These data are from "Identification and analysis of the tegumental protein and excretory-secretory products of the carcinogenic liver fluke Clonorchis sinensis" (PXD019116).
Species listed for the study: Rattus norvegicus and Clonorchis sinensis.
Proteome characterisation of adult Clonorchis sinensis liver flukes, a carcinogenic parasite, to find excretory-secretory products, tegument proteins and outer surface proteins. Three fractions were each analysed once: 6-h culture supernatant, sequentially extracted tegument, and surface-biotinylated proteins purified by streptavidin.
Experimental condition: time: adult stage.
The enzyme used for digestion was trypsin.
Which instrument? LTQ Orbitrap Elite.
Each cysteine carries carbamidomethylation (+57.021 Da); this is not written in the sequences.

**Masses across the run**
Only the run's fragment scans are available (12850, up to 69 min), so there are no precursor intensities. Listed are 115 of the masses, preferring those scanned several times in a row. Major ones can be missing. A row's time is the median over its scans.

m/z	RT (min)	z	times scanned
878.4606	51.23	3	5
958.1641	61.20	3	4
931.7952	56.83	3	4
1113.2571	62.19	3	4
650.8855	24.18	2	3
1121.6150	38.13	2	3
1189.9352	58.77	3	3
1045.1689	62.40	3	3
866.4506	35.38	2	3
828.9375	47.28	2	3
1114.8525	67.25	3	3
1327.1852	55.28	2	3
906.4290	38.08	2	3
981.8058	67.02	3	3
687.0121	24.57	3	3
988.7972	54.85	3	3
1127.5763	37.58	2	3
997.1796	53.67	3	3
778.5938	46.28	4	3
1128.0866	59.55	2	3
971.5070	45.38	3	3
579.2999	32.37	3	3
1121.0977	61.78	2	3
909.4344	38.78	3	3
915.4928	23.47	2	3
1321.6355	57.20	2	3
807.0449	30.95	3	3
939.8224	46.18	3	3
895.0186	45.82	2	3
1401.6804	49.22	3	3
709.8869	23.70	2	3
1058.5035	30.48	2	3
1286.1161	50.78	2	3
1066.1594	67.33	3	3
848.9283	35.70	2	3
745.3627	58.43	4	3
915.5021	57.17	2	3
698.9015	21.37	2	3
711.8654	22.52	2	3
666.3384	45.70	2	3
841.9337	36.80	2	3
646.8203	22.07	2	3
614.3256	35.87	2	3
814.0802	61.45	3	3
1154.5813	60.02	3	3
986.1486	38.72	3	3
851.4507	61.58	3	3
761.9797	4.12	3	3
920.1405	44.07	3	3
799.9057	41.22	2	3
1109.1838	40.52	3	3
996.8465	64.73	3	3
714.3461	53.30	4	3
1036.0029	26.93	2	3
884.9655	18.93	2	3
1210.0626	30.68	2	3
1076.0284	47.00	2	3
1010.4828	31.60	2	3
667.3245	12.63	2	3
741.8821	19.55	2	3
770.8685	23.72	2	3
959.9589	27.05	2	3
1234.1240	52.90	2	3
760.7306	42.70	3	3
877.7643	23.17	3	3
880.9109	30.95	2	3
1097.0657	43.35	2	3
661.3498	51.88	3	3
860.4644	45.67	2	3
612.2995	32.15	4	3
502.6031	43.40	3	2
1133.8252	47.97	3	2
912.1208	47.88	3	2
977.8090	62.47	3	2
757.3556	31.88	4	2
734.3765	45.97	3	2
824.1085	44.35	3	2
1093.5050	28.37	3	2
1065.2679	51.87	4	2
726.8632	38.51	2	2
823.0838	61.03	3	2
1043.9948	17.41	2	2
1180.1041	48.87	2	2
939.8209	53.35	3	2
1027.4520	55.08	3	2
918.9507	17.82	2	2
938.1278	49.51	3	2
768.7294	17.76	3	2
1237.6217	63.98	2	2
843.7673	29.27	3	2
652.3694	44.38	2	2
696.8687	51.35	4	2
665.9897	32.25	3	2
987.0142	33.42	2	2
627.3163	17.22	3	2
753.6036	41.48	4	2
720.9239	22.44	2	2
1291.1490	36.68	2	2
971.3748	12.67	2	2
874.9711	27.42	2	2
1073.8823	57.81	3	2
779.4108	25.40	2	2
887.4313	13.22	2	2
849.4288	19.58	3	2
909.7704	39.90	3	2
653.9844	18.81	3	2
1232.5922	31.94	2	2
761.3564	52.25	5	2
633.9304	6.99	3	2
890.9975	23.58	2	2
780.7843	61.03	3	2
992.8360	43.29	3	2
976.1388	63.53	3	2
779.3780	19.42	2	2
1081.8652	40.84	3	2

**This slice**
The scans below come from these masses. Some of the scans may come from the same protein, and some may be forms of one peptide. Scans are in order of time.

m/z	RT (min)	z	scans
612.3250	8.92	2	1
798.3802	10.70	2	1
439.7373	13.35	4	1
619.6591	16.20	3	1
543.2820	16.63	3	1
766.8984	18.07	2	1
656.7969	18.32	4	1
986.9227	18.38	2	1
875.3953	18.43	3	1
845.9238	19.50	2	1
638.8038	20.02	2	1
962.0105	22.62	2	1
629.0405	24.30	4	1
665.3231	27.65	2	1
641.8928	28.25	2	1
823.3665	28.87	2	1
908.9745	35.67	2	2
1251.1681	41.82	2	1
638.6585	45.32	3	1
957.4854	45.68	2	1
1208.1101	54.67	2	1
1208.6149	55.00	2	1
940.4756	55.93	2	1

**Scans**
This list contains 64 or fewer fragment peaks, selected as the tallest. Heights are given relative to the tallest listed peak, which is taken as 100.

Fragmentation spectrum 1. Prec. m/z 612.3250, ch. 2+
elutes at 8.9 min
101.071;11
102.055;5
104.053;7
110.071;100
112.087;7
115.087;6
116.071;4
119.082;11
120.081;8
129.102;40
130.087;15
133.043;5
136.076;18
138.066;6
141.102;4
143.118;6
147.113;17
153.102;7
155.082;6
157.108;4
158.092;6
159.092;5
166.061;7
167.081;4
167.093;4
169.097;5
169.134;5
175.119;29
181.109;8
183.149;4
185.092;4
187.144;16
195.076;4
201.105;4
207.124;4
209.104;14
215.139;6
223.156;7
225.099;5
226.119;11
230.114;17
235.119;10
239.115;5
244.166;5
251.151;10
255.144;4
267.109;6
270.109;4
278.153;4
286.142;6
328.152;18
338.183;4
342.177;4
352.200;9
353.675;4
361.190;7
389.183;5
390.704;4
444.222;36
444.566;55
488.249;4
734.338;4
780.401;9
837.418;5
ID: HAHPAGYVLMK
Match confidence: 65%
Protein: Phosphatidylinositol 4,5-bisphosphate 5-phosphatase A (CSKR_100582, A0A8T1MKV1), if the peptide is right
Interpreted peaks:
147.113: y1
278.153: y2
209.104: b2
286.142: b6++
734.338: b7
129.102: y1-H2O
130.087: y1-NH3
328.152: b3-H2O
181.109: a2
226.119: internal PAG
389.183: internal PAGY
488.249: internal PAGYV
104.053: imm M
110.071: imm H
136.076: imm Y

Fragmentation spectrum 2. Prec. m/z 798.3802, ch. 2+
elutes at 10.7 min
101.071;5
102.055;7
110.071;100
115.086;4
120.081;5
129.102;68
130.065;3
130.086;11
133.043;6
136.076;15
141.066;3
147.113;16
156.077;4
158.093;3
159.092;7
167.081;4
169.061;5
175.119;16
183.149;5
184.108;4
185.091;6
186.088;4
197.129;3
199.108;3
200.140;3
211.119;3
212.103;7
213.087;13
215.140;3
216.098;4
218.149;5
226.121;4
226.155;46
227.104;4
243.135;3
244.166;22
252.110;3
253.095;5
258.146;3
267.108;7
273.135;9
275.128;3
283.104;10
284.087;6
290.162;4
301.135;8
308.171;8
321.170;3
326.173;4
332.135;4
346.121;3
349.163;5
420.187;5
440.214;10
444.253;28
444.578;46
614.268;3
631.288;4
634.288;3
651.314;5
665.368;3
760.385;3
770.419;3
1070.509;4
ID: none found

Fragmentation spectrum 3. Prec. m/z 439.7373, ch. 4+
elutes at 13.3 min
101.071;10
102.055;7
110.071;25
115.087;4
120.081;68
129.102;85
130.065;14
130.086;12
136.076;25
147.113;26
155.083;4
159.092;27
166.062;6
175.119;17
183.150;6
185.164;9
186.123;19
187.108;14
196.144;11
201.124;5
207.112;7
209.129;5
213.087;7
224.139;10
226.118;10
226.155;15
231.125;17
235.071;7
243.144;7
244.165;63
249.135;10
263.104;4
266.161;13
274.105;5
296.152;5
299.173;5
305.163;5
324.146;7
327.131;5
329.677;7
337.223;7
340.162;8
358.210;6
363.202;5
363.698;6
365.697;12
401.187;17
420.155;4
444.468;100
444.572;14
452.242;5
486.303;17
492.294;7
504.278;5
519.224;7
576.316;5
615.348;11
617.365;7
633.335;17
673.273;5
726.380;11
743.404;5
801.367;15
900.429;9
ID: KHWSFDVIQEGGKPK
Match confidence: 99%
Protein: a variant or close relative of Heat shock cognate 71 kDa protein (CSKR_106185, A0A3R7EPR5)
Interpreted peaks:
147.113: y1
244.165: y2
486.303: y5
615.348: y6
743.404: y7
266.161: b2
452.242: b3
801.367: b6
401.187: b6++
900.429: b7
129.102: y1-H2O
130.086: y1-NH3
226.155: y2-H2O
299.173: y6-H2O++
726.380: y7-NH3
363.202: y7-H2O++
249.135: b2-NH3
243.144: internal GGK
101.071: imm Q
102.055: imm E
110.071: imm H
120.081: imm F
159.092: imm W

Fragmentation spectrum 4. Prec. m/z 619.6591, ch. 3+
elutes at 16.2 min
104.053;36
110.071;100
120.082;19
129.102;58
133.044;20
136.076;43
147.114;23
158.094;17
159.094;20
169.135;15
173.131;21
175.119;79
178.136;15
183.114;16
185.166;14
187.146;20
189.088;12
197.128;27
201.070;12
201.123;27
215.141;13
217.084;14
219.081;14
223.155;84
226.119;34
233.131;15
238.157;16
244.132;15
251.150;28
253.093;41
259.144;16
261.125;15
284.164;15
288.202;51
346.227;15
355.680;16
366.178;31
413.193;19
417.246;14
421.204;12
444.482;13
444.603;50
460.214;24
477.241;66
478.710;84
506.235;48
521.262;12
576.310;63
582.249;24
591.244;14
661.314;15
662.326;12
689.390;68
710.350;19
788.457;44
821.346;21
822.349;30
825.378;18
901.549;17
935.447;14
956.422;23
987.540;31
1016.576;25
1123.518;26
ID: MDKSEIHDIVLVGGSTR
Match confidence: 99%
Protein: Heat shock cognate 71 kDa protein (CSKR_106185, A0A3R7EPR5)
Interpreted peaks:
175.119: y1
477.241: y5
576.310: y6
689.390: y7
788.457: y8
901.549: y9
1016.576: y10
591.244: b5
421.204: b7++
956.422: b8
478.710: b8++
158.094: y1-NH3
259.144: y2-NH3
460.214: y5-NH3
219.081: a2
366.178: internal IHD
104.053: imm M
110.071: imm H

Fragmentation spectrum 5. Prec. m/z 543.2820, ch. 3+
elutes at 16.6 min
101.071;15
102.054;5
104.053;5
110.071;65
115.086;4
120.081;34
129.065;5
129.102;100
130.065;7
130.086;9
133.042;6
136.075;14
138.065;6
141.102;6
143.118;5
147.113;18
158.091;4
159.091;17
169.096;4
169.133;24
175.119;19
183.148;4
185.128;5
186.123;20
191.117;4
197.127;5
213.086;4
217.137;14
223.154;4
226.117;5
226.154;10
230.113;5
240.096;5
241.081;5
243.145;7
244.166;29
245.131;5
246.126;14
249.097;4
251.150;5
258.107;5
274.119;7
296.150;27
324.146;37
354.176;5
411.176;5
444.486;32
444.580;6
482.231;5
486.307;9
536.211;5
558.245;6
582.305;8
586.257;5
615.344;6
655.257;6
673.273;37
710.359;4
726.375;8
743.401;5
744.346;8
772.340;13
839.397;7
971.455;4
Compared with scan 3, the neutral mass is about 128.10 Da lighter. Recurring here: that scan's y1, y2, y5, y6 and y7. Moved by the same mass: scan 3's b3 to 324.146 (b2 here), b6 to 673.273 (b5 here), b7 to 772.340 (b6 here).
ID: HWSFDVIQEGGKPK
Match confidence: 99%
Protein: a variant or close relative of Heat shock cognate 71 kDa protein (CSKR_106185, A0A3R7EPR5)
Interpreted peaks:
147.113: y1
244.166: y2
486.307: y5
615.344: y6
743.401: y7
324.146: b2
411.176: b3
558.245: b4
673.273: b5
772.340: b6
129.102: y1-H2O
130.086: y1-NH3
226.154: y2-H2O
726.375: y7-NH3
655.257: b5-H2O
296.150: a2
744.346: a6
186.123: internal GK
230.113: internal QE-CO
240.096: internal QE-H2O
243.145: internal GGK
258.107: internal QE
274.119: internal WS
536.211: internal WSFD
101.071: imm Q
102.054: imm E
110.071: imm H
120.081: imm F
159.091: imm W

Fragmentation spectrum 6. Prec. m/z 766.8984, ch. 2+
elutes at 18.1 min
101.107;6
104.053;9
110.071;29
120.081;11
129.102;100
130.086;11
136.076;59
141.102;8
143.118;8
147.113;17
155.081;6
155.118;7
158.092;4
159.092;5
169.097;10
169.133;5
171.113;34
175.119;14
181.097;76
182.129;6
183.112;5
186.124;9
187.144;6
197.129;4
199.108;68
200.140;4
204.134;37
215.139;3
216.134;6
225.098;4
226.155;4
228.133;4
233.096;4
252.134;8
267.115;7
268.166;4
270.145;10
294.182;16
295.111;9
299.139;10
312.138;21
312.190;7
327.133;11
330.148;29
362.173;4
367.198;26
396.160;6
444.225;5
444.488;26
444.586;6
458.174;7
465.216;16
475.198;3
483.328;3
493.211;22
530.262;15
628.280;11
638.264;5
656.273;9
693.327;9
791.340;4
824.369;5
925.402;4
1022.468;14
ID: KAPTIPTMYYYGK
Match confidence: 99%
Protein: Uncharacterized protein (CSKR_200989, A0A8T1MJF8)
Interpreted peaks:
147.113: y1
204.134: y2
367.198: y3
530.262: y4
693.327: y5
824.369: y6
1022.468: y8
200.140: b2
129.102: y1-H2O
130.086: y1-NH3
186.124: y2-H2O
182.129: b2-H2O
183.112: b2-NH3
101.107: a1
252.134: internal APT-H2O
270.145: internal APT
294.182: internal PTI-H2O
312.138: internal PTM-H2O
312.190: internal PTI
330.148: internal PTM
396.160: internal TMY
458.174: internal MYY
493.211: internal PTMY
656.273: internal PTMYY
104.053: imm M
136.076: imm Y

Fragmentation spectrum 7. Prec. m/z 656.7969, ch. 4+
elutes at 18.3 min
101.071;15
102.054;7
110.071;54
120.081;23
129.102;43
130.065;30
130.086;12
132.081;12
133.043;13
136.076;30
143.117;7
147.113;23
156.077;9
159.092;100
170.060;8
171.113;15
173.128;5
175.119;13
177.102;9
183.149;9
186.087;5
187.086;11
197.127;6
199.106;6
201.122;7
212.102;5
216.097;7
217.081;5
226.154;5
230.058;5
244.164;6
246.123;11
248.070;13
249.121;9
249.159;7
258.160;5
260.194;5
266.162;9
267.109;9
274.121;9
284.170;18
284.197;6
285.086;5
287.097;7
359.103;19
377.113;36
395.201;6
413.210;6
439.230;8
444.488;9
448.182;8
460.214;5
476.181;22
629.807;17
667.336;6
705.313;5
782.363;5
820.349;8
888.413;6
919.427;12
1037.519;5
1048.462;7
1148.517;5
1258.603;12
ID: CSEVISWVDGNQTAEKDEYEHK
Match confidence: 90%
Protein: Heat shock cognate 71 kDa protein (CSKR_106185, A0A3R7EPR5)
Interpreted peaks:
147.113: y1
284.170: y2
413.210: y3
705.313: y5
820.349: y6
274.121: y6+++
1148.517: y9
248.070: b2
377.113: b3
476.181: b4
129.102: y1-H2O
130.086: y1-NH3
266.162: y2-H2O
395.201: y3-H2O
230.058: b2-H2O
359.103: b3-H2O
133.043: a1
173.128: internal IS-CO
201.122: internal IS
217.081: internal SE
267.109: internal EH
287.097: internal DGN
101.071: imm Q
102.054: imm E
110.071: imm H
136.076: imm Y
159.092: imm W

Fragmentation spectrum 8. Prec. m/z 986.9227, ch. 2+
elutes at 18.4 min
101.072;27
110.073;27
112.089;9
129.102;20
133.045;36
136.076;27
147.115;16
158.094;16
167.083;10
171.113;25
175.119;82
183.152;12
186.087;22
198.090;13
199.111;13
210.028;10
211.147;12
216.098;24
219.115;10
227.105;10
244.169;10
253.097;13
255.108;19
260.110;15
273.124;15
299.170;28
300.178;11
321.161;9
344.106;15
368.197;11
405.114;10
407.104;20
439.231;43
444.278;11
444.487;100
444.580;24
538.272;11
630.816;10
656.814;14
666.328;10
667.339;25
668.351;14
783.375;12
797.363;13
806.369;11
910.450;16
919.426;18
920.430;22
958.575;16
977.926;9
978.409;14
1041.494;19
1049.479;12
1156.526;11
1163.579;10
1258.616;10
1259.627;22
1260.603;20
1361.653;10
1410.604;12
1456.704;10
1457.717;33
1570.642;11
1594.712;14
ID: NSCPSDRDMLMQYAER
Match confidence: 99%
Protein: Chloride intracellular channel exc-4 (CLF_104559, H2KQR6)
Interpreted peaks:
175.119: y1
538.272: y4
666.328: y5
797.363: y6
910.450: y7
1041.494: y8
1156.526: y9
656.814: y10++
806.369: y13++
158.094: y1-NH3
1410.604: y11-NH3
1594.712: y13-NH3
344.106: b3-H2O
977.926: precursor-H2O++
978.409: precursor-NH3++
101.072: imm Q
112.089: imm R-NH3
133.045: imm C(cam)
136.076: imm Y

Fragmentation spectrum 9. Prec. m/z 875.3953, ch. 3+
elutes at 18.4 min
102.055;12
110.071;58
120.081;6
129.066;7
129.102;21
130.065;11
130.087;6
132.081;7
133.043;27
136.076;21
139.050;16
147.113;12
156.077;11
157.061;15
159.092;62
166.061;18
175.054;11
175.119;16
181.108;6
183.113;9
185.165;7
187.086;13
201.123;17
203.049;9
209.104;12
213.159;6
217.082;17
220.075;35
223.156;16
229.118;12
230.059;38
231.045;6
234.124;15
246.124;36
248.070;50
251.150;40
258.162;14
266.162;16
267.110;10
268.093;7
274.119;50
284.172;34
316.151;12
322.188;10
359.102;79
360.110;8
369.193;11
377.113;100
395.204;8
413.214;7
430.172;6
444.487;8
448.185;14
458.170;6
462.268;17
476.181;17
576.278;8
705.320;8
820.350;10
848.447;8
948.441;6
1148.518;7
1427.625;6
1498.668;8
Same neutral mass as scan 7, at another charge and at about the same time. The peaks in common include that scan's b3, b4, y1, y2, y3, y5, y6 and y9.
ID: CSEVISWVDGNQTAEKDEYEHK
Match confidence: 99%
Protein: Heat shock cognate 71 kDa protein (CSKR_106185, A0A3R7EPR5)
Interpreted peaks:
147.113: y1
284.172: y2
413.214: y3
576.278: y4
705.320: y5
820.350: y6
948.441: y7
1148.518: y9
248.070: b2
377.113: b3
476.181: b4
129.102: y1-H2O
130.087: y1-NH3
266.162: y2-H2O
395.204: y3-H2O
230.059: b2-H2O
359.102: b3-H2O
458.170: b4-H2O
133.043: a1
220.075: a2
448.185: a4
183.113: internal IS-H2O
185.165: internal VI-CO
201.123: internal IS
213.159: internal VI
217.082: internal SE
229.118: internal EV
246.124: internal SW-CO
267.110: internal EH
274.119: internal SW
316.151: internal SEV
430.172: internal YEH
102.055: imm E
110.071: imm H
136.076: imm Y
159.092: imm W

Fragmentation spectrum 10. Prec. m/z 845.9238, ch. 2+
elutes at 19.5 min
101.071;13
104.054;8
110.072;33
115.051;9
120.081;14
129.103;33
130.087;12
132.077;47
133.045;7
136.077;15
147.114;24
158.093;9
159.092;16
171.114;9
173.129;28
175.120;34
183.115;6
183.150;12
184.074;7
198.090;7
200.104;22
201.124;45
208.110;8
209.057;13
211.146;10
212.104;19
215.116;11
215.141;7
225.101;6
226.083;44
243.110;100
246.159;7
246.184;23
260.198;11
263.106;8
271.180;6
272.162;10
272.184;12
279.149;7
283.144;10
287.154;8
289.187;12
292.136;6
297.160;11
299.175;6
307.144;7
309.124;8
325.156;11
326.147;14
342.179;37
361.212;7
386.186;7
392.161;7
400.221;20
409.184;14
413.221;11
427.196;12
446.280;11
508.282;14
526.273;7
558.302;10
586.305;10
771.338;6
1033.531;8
ID: NQVAMNPNNTVFDVK
Match confidence: 99%
Protein: Heat shock cognate 71 kDa protein (CSKR_106185, A0A3R7EPR5)
Interpreted peaks:
147.114: y1
246.184: y2
361.212: y3
508.282: y4
1033.531: y9
243.110: b2
342.179: b3
413.221: b4
129.103: y1-H2O
130.087: y1-NH3
225.101: b2-H2O
226.083: b2-NH3
325.156: b3-NH3
215.116: a2
299.175: internal QVA
326.147: internal NPN
427.196: internal PNNT
101.071: imm Q
104.054: imm M
120.081: imm F

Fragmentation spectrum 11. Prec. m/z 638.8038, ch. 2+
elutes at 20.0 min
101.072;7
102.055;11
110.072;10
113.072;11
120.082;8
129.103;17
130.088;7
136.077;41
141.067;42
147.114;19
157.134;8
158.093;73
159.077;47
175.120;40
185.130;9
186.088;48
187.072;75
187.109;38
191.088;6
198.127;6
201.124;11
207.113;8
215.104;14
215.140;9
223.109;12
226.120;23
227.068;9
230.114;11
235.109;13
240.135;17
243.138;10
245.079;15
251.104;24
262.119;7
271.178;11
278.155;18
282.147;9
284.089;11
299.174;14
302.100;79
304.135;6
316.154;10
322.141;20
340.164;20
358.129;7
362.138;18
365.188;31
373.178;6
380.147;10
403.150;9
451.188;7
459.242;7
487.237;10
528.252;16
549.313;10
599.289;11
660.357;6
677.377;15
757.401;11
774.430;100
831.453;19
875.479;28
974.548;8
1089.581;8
ID: NALESYAYSMK
Match confidence: 99%
Protein: Heat shock cognate 71 kDa protein (CSKR_106185, A0A3R7EPR5)
Interpreted peaks:
147.114: y1
278.155: y2
365.188: y3
528.252: y4
599.289: y5
186.088: b2
299.174: b3
129.103: y1-H2O
130.088: y1-NH3
282.147: b3-NH3
158.093: a2
271.178: a3
322.141: internal SYA
362.138: internal ESY-H2O
380.147: internal ESY
451.188: internal ESYA
102.055: imm E
136.077: imm Y
Probably mixed in: GEDVTPQNFLR, charge 2, m/z 638.33; its peaks: y1 175.120, b2 187.072, b3 302.100, y4 549.313, y5 677.377, y6 774.430, y7 875.479, y8 974.548, y9 1089.581

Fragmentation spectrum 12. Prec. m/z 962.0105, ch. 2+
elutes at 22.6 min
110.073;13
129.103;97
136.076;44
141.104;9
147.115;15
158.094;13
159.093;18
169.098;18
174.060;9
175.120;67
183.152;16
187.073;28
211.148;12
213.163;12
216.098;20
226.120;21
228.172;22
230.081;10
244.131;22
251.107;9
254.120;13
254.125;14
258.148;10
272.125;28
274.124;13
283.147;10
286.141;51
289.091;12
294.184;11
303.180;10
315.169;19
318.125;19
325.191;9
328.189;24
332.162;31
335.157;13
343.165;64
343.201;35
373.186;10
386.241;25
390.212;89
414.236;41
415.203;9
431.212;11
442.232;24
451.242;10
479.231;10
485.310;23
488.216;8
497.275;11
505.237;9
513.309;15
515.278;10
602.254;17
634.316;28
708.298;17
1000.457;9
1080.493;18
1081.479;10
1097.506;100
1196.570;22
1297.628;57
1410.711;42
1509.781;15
ID: VKDAVITVPAYFNDSQR
Match confidence: 99%
Protein: Heat shock cognate 71 kDa protein (CSKR_106185, A0A3R7EPR5)
Interpreted peaks:
175.120: y1
303.180: y2
390.212: y3
505.237: y4
1000.457: y8
1097.506: y9
1196.570: y10
1297.628: y11
1410.711: y12
1509.781: y13
228.172: b2
343.201: b3
414.236: b4
513.309: b5
158.094: y1-NH3
373.186: y3-NH3
488.216: y4-NH3
602.254: y5-NH3
1080.493: y9-NH3
211.148: b2-NH3
325.191: b3-H2O
386.241: a4
485.310: a5
141.104: internal PA-CO
169.098: internal PA
187.073: internal DA
213.163: internal VI
216.098: internal SQ
230.081: internal ND
244.131: internal KD
286.141: internal DAV
315.169: internal KDA
332.162: internal PAY
479.231: internal PAYF
136.076: imm Y

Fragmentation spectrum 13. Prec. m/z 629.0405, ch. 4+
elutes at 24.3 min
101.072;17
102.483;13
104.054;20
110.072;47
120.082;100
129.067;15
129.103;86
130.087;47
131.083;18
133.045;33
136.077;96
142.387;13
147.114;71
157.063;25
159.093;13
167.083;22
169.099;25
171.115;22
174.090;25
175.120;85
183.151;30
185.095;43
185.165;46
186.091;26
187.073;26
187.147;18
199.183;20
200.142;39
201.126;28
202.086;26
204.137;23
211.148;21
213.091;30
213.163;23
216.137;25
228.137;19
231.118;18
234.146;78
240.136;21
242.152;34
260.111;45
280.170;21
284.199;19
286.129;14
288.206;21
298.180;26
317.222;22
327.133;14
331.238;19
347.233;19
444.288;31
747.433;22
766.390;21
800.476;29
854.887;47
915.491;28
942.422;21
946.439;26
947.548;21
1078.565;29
ID: NSCPSDRDMLMQYAERDPLSK
Match confidence: 90%
Protein: Chloride intracellular channel exc-4 (CLF_104559, H2KQR6)
Interpreted peaks:
147.114: y1
234.146: y2
347.233: y3
444.288: y4
915.491: y8
1078.565: y9
202.086: b2
129.103: y1-H2O
130.087: y1-NH3
216.137: y2-H2O
174.090: a2
280.170: internal PLS-H2O
298.180: internal PLS
101.072: imm Q
104.054: imm M
133.045: imm C(cam)
136.077: imm Y

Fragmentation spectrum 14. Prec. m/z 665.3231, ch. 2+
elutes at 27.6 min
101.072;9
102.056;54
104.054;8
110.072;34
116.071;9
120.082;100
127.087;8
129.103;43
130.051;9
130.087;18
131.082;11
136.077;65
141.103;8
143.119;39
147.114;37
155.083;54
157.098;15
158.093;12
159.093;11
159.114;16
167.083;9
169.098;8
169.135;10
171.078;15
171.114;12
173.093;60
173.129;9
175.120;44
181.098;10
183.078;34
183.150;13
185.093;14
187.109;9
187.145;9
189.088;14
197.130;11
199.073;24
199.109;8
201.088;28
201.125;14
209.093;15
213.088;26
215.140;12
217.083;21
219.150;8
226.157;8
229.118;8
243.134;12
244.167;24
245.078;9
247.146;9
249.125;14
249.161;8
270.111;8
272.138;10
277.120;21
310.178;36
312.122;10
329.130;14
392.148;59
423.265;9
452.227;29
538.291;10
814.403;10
ID: EAESVFEDLYK
Match confidence: 99%
Protein: Chloride intracellular channel exc-4 (CLF_104559, H2KQR6)
Interpreted peaks:
147.114: y1
310.178: y2
423.265: y3
538.291: y4
814.403: y6
201.088: b2
129.103: y1-H2O
130.087: y1-NH3
183.078: b2-H2O
312.122: b3-H2O
102.056: a1
173.093: a2
392.148: internal FED
120.082: imm F
136.077: imm Y

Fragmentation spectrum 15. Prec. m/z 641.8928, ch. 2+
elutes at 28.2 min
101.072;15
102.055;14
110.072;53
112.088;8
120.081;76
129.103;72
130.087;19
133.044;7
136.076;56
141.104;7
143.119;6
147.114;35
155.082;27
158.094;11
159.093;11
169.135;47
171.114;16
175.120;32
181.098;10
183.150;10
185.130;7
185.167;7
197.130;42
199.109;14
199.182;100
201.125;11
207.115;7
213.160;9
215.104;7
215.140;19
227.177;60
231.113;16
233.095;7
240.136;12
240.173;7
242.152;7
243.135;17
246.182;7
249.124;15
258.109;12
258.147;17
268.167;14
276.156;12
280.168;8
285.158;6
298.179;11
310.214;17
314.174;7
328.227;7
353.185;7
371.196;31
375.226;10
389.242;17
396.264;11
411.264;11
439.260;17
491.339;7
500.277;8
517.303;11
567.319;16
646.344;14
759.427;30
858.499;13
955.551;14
ID: ILTPVLEQLEK
Match confidence: 99%
Protein: Glucose-6-phosphate 1-dehydrogenase (CLF_101292, G7Y5F2)
Interpreted peaks:
147.114: y1
276.156: y2
389.242: y3
517.303: y4
646.344: y5
759.427: y6
858.499: y7
955.551: y8
227.177: b2
328.227: b3
129.103: y1-H2O
130.087: y1-NH3
258.147: y2-H2O
500.277: y4-NH3
310.214: b3-H2O
199.182: a2
280.168: internal TPV-H2O
298.179: internal TPV
353.185: internal LEQ-H2O
371.196: internal LEQ
411.264: internal LTPV
439.260: internal PVLE
567.319: internal PVLEQ
101.072: imm Q
102.055: imm E

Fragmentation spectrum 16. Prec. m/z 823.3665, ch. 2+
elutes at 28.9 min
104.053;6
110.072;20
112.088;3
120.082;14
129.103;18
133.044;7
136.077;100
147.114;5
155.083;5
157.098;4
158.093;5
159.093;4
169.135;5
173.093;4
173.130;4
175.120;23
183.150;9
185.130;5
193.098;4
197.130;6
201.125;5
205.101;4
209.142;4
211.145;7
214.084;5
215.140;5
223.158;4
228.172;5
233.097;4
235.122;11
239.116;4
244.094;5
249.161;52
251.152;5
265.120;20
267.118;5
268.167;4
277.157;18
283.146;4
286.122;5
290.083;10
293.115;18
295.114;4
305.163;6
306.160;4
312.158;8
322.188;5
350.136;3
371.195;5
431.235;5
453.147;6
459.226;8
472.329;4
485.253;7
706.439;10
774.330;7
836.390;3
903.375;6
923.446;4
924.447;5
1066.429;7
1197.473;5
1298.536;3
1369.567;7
ID: YIATMYECEYFR
Match confidence: 99%
Protein: Chloride intracellular channel exc-4 (CLF_104559, H2KQR6)
Interpreted peaks:
175.120: y1
322.188: y2
485.253: y3
774.330: y5
903.375: y6
1066.429: y7
1197.473: y8
1298.536: y9
1369.567: y10
277.157: b2
158.093: y1-NH3
305.163: y2-NH3
431.235: b4-H2O
249.161: a2
155.083: internal AT-H2O
173.093: internal AT
185.130: internal IA
205.101: internal TM-CO
233.097: internal TM
265.120: internal YE-CO
267.118: internal MY-CO
290.083: internal EC
293.115: internal YE
295.114: internal MY
453.147: internal YEC
104.053: imm M
112.088: imm R-NH3
120.082: imm F
133.044: imm C(cam)
136.077: imm Y

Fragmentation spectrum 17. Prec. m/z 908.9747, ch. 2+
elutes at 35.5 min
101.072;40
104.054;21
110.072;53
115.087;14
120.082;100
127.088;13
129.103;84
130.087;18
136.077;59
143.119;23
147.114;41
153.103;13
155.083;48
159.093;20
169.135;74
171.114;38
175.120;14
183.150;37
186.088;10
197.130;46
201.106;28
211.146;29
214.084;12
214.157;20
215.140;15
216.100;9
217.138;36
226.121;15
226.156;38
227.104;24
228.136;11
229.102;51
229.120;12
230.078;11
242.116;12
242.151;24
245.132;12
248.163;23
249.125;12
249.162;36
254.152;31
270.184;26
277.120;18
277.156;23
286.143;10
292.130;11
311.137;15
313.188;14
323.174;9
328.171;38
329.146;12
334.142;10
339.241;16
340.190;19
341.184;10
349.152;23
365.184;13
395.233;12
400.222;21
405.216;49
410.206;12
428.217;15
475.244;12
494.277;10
ID: not identified

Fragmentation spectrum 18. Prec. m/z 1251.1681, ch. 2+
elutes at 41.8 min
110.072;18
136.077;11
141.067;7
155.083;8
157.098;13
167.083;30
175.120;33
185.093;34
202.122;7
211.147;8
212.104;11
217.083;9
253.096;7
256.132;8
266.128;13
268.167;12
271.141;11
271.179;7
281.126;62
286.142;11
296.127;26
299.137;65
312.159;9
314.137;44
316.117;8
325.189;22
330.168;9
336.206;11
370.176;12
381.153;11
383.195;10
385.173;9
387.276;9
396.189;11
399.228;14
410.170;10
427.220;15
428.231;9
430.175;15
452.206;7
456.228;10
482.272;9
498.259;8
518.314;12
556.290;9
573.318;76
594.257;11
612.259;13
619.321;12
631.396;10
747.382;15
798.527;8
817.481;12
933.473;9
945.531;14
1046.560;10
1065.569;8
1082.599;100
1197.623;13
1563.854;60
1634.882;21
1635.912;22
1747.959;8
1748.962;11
ID: AAPSNPSEIAPGLVDHQWLMVLR
Match confidence: 99%
Protein: Chloride intracellular channel exc-4 (CLF_104559, H2KQR6)
Interpreted peaks:
175.120: y1
387.276: y3
518.314: y4
631.396: y5
817.481: y6
945.531: y7
1082.599: y8
1197.623: y9
1563.854: y13
1634.882: y14
1747.959: y15
271.179: y2-NH3
1065.569: y8-NH3
256.132: internal APS
268.167: internal PGL
281.126: internal PSN-H2O
296.127: internal PSE-H2O
299.137: internal PSN
312.159: internal SEI-H2O
314.137: internal PSE
330.168: internal SEI
370.176: internal APSN
381.153: internal DHQ
396.189: internal PSNP
427.220: internal PSEI
428.231: internal QWL
452.206: internal HQW
498.259: internal PSEIA
619.321: internal PGLVDH
110.072: imm H
1748.962: y15 M+1

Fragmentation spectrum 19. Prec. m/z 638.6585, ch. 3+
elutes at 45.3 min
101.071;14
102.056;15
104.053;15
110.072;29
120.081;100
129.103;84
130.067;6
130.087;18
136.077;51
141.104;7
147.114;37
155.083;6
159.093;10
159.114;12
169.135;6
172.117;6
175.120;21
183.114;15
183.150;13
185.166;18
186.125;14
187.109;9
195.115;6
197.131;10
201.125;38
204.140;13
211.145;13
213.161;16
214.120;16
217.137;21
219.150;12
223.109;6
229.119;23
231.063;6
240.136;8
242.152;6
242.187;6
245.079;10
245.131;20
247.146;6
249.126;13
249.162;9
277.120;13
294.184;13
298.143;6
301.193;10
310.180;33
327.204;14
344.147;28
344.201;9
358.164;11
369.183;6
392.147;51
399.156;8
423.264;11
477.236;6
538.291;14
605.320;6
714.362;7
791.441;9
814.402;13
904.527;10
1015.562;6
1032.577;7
Relative to scan 14, the neutral mass is about 584.32 Da heavier. The peaks in common include that scan's y1, y2, y3, y4 and y6.
ID: LDDIKEAESVFEDLYK
Match confidence: 99%
Protein: Chloride intracellular channel exc-4 (CLF_104559, H2KQR6)
Interpreted peaks:
147.114: y1
310.180: y2
423.264: y3
538.291: y4
814.402: y6
229.119: b2
344.147: b3
129.103: y1-H2O
130.087: y1-NH3
201.125: a2
358.164: internal EDL
392.147: internal FED
102.056: imm E
120.081: imm F
136.077: imm Y

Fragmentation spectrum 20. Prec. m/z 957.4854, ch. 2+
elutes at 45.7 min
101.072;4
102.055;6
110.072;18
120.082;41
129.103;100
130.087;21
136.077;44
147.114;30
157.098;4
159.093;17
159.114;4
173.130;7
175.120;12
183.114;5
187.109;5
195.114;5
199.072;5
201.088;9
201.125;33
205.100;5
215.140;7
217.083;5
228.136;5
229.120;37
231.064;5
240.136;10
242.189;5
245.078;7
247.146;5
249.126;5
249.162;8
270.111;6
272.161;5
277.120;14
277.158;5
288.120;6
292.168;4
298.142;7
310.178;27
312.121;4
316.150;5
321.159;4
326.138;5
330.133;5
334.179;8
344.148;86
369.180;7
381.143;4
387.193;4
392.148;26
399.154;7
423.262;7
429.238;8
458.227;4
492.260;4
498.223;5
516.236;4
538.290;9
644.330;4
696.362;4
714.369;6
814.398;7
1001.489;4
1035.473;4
The same neutral mass as scan 19, at another charge and at about the same time. Shared peaks include scan 19's b2, b3, y1, y2, y3, y4 and y6.
ID: LDDIKEAESVFEDLYK
Match confidence: 99%
Protein: Chloride intracellular channel exc-4 (CLF_104559, H2KQR6)
Interpreted peaks:
147.114: y1
310.178: y2
423.262: y3
538.290: y4
814.398: y6
229.120: b2
344.148: b3
714.369: b6
1001.489: b9
129.103: y1-H2O
130.087: y1-NH3
292.168: y2-H2O
326.138: b3-H2O
696.362: b6-H2O
201.125: a2
316.150: a3
159.114: internal SV-CO
187.109: internal SV
199.072: internal ES-H2O
201.088: internal EA
217.083: internal ES
231.064: internal DD
242.189: internal IK
245.078: internal ED
247.146: internal VF
249.126: internal FE-CO
249.162: internal LY-CO
270.111: internal AES-H2O
277.120: internal FE
277.158: internal LY
288.120: internal AES
312.121: internal EAE-H2O
330.133: internal EAE
334.179: internal SVF
387.193: internal AESV
392.148: internal FED
458.227: internal KEAE
102.055: imm E
120.082: imm F
136.077: imm Y

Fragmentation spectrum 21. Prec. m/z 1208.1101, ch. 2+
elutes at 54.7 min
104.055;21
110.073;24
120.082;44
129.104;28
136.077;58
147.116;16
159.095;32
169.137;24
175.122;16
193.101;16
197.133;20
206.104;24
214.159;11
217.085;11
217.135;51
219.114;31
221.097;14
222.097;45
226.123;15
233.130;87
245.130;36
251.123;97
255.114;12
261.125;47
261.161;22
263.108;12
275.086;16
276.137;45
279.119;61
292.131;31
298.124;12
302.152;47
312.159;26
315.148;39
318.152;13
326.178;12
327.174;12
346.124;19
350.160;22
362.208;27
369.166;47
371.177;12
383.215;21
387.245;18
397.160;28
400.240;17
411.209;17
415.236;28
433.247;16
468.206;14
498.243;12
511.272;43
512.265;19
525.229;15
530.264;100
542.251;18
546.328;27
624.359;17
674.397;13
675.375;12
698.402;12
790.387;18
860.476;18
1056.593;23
ID: MFAGYPYPFGLDPVWQLATNK
Match confidence: 90%
Protein: V-type proton ATPase 116 kDa subunit a isoform 1 (CSKR_107491, A0A8T1ME96)
Interpreted peaks:
147.116: y1
261.161: y2
362.208: y3
433.247: y4
546.328: y5
674.397: y6
860.476: y7
1056.593: y9
279.119: b2
350.160: b3
129.104: y1-H2O
415.236: y4-H2O
251.123: a2
276.137: internal FAG
292.131: internal AGY
302.152: internal PFG
312.159: internal DPV
383.215: internal PVW
498.243: internal DPVW
511.272: internal PVWQ
530.264: internal PFGLD
624.359: internal PVWQL
104.055: imm M
120.082: imm F
136.077: imm Y
159.095: imm W

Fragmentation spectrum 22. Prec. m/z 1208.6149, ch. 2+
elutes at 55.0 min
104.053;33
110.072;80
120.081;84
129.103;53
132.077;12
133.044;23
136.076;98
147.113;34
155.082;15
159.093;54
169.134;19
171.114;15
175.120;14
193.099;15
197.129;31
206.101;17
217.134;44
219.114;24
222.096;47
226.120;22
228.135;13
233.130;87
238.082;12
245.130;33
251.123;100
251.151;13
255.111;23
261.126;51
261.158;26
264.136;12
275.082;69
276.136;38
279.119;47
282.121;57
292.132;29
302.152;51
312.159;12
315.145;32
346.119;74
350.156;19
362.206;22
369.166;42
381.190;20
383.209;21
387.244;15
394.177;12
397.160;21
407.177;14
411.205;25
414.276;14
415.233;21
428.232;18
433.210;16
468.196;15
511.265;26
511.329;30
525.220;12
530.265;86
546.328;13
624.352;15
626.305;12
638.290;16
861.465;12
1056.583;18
ID: MFAGYPYPFGLDPVWQLATNK as its M+1 isotope
Match confidence: 85%
Protein: V-type proton ATPase 116 kDa subunit a isoform 1 (CSKR_107491, A0A8T1ME96)
Interpreted peaks:
147.113: y1
261.158: y2
362.206: y3
546.328: y5
1056.583: y9
279.119: b2
350.156: b3
407.177: b4
129.103: y1-H2O
415.233: y4-H2O
251.123: a2
276.136: internal FAG
292.132: internal AGY
302.152: internal PFG
312.159: internal DPV
383.209: internal PVW
428.232: internal WQL
433.210: internal FGLD
530.265: internal PFGLD
624.352: internal PVWQL
104.053: imm M
120.081: imm F
136.076: imm Y
159.093: imm W

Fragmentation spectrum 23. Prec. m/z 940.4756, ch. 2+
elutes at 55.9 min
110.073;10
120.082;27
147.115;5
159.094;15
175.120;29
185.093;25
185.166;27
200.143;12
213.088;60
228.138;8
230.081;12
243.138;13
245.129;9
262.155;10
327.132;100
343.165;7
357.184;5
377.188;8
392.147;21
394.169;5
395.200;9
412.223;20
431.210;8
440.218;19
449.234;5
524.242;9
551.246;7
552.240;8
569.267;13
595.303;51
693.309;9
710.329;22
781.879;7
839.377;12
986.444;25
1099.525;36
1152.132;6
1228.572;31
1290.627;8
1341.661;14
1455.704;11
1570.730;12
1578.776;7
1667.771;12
ID: VLPDNLELFEDFWSR
Match confidence: 99%
Protein: Glucose-6-phosphate 1-dehydrogenase (CLF_101292, G7Y5F2)
Interpreted peaks:
175.120: y1
262.155: y2
595.303: y4
710.329: y5
839.377: y6
986.444: y7
1099.525: y8
1228.572: y9
1341.661: y10
1455.704: y11
1570.730: y12
1667.771: y13
245.129: y2-NH3
431.210: y3-NH3
693.309: y5-NH3
185.166: a2
185.093: internal PD-CO
200.143: internal NL-CO
213.088: internal PD
228.138: internal NL
230.081: internal DN
243.138: internal LE
327.132: internal PDN
343.165: internal DNL
392.147: internal FED
440.218: internal LPDN
120.082: imm F
159.094: imm W

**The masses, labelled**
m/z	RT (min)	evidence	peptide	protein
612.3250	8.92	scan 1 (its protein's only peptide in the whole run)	HAHPAGYVLMK (uncertain)	Phosphatidylinositol 4,5-bisphosphate 5-phosphatase A (A0A8T1MKV1), if the peptide is right (rests on one peptide)
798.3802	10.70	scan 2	unlabelled	-
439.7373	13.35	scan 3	KHWSFDVIQEGGKPK	a variant or close relative of Heat shock cognate 71 kDa protein (A0A3R7EPR5)
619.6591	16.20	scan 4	MDKSEIHDIVLVGGSTR	Heat shock cognate 71 kDa protein (A0A3R7EPR5)
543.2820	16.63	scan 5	HWSFDVIQEGGKPK	a variant or close relative of Heat shock cognate 71 kDa protein (A0A3R7EPR5)
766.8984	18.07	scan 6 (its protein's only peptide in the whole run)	KAPTIPTMYYYGK	Uncharacterized protein (A0A8T1MJF8) (rests on one peptide)
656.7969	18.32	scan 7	CSEVISWVDGNQTAEKDEYEHK	Heat shock cognate 71 kDa protein (A0A3R7EPR5)
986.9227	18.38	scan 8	NSCPSDRDMLMQYAER	Chloride intracellular channel exc-4 (H2KQR6)
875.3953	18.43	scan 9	CSEVISWVDGNQTAEKDEYEHK	Heat shock cognate 71 kDa protein (A0A3R7EPR5)
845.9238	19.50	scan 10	NQVAMNPNNTVFDVK	Heat shock cognate 71 kDa protein (A0A3R7EPR5)
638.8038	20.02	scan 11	NALESYAYSMK	Heat shock cognate 71 kDa protein (A0A3R7EPR5)
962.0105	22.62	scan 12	VKDAVITVPAYFNDSQR	Heat shock cognate 71 kDa protein (A0A3R7EPR5)
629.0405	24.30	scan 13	NSCPSDRDMLMQYAERDPLSK	Chloride intracellular channel exc-4 (H2KQR6)
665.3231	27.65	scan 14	EAESVFEDLYK	Chloride intracellular channel exc-4 (H2KQR6)
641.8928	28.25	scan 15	ILTPVLEQLEK	Glucose-6-phosphate 1-dehydrogenase (G7Y5F2)
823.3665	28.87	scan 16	YIATMYECEYFR	Chloride intracellular channel exc-4 (H2KQR6)
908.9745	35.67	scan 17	unlabelled	-
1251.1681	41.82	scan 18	AAPSNPSEIAPGLVDHQWLMVLR	Chloride intracellular channel exc-4 (H2KQR6)
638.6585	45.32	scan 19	LDDIKEAESVFEDLYK	Chloride intracellular channel exc-4 (H2KQR6)
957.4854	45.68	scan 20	LDDIKEAESVFEDLYK	Chloride intracellular channel exc-4 (H2KQR6)
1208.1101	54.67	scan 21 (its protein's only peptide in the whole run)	MFAGYPYPFGLDPVWQLATNK	V-type proton ATPase 116 kDa subunit a isoform 1 (A0A8T1ME96) (rests on one peptide)
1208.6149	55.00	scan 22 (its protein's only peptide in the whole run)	MFAGYPYPFGLDPVWQLATNK as its M+1 isotope	V-type proton ATPase 116 kDa subunit a isoform 1 (A0A8T1ME96) (rests on one peptide)
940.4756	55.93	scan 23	VLPDNLELFEDFWSR	Glucose-6-phosphate 1-dehydrogenase (G7Y5F2)

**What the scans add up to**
- Scans 3, 4, 5, 7, 9, 10, 11 and 12: 7 peptides of Heat shock cognate 71 kDa protein (CSKR_106185, A0A3R7EPR5) or of its close relatives.
- Scans 8, 13, 14, 16, 18, 19 and 20: 6 peptides of Chloride intracellular channel exc-4 (CLF_104559, H2KQR6). These scans cover residues 25-47, 124-139 and 213-245 of its 305 residues.
- Scans 15 and 23: 2 peptides of Glucose-6-phosphate 1-dehydrogenase (CLF_101292, G7Y5F2). These scans cover residues 83-97 and 460-470 of its 675 residues.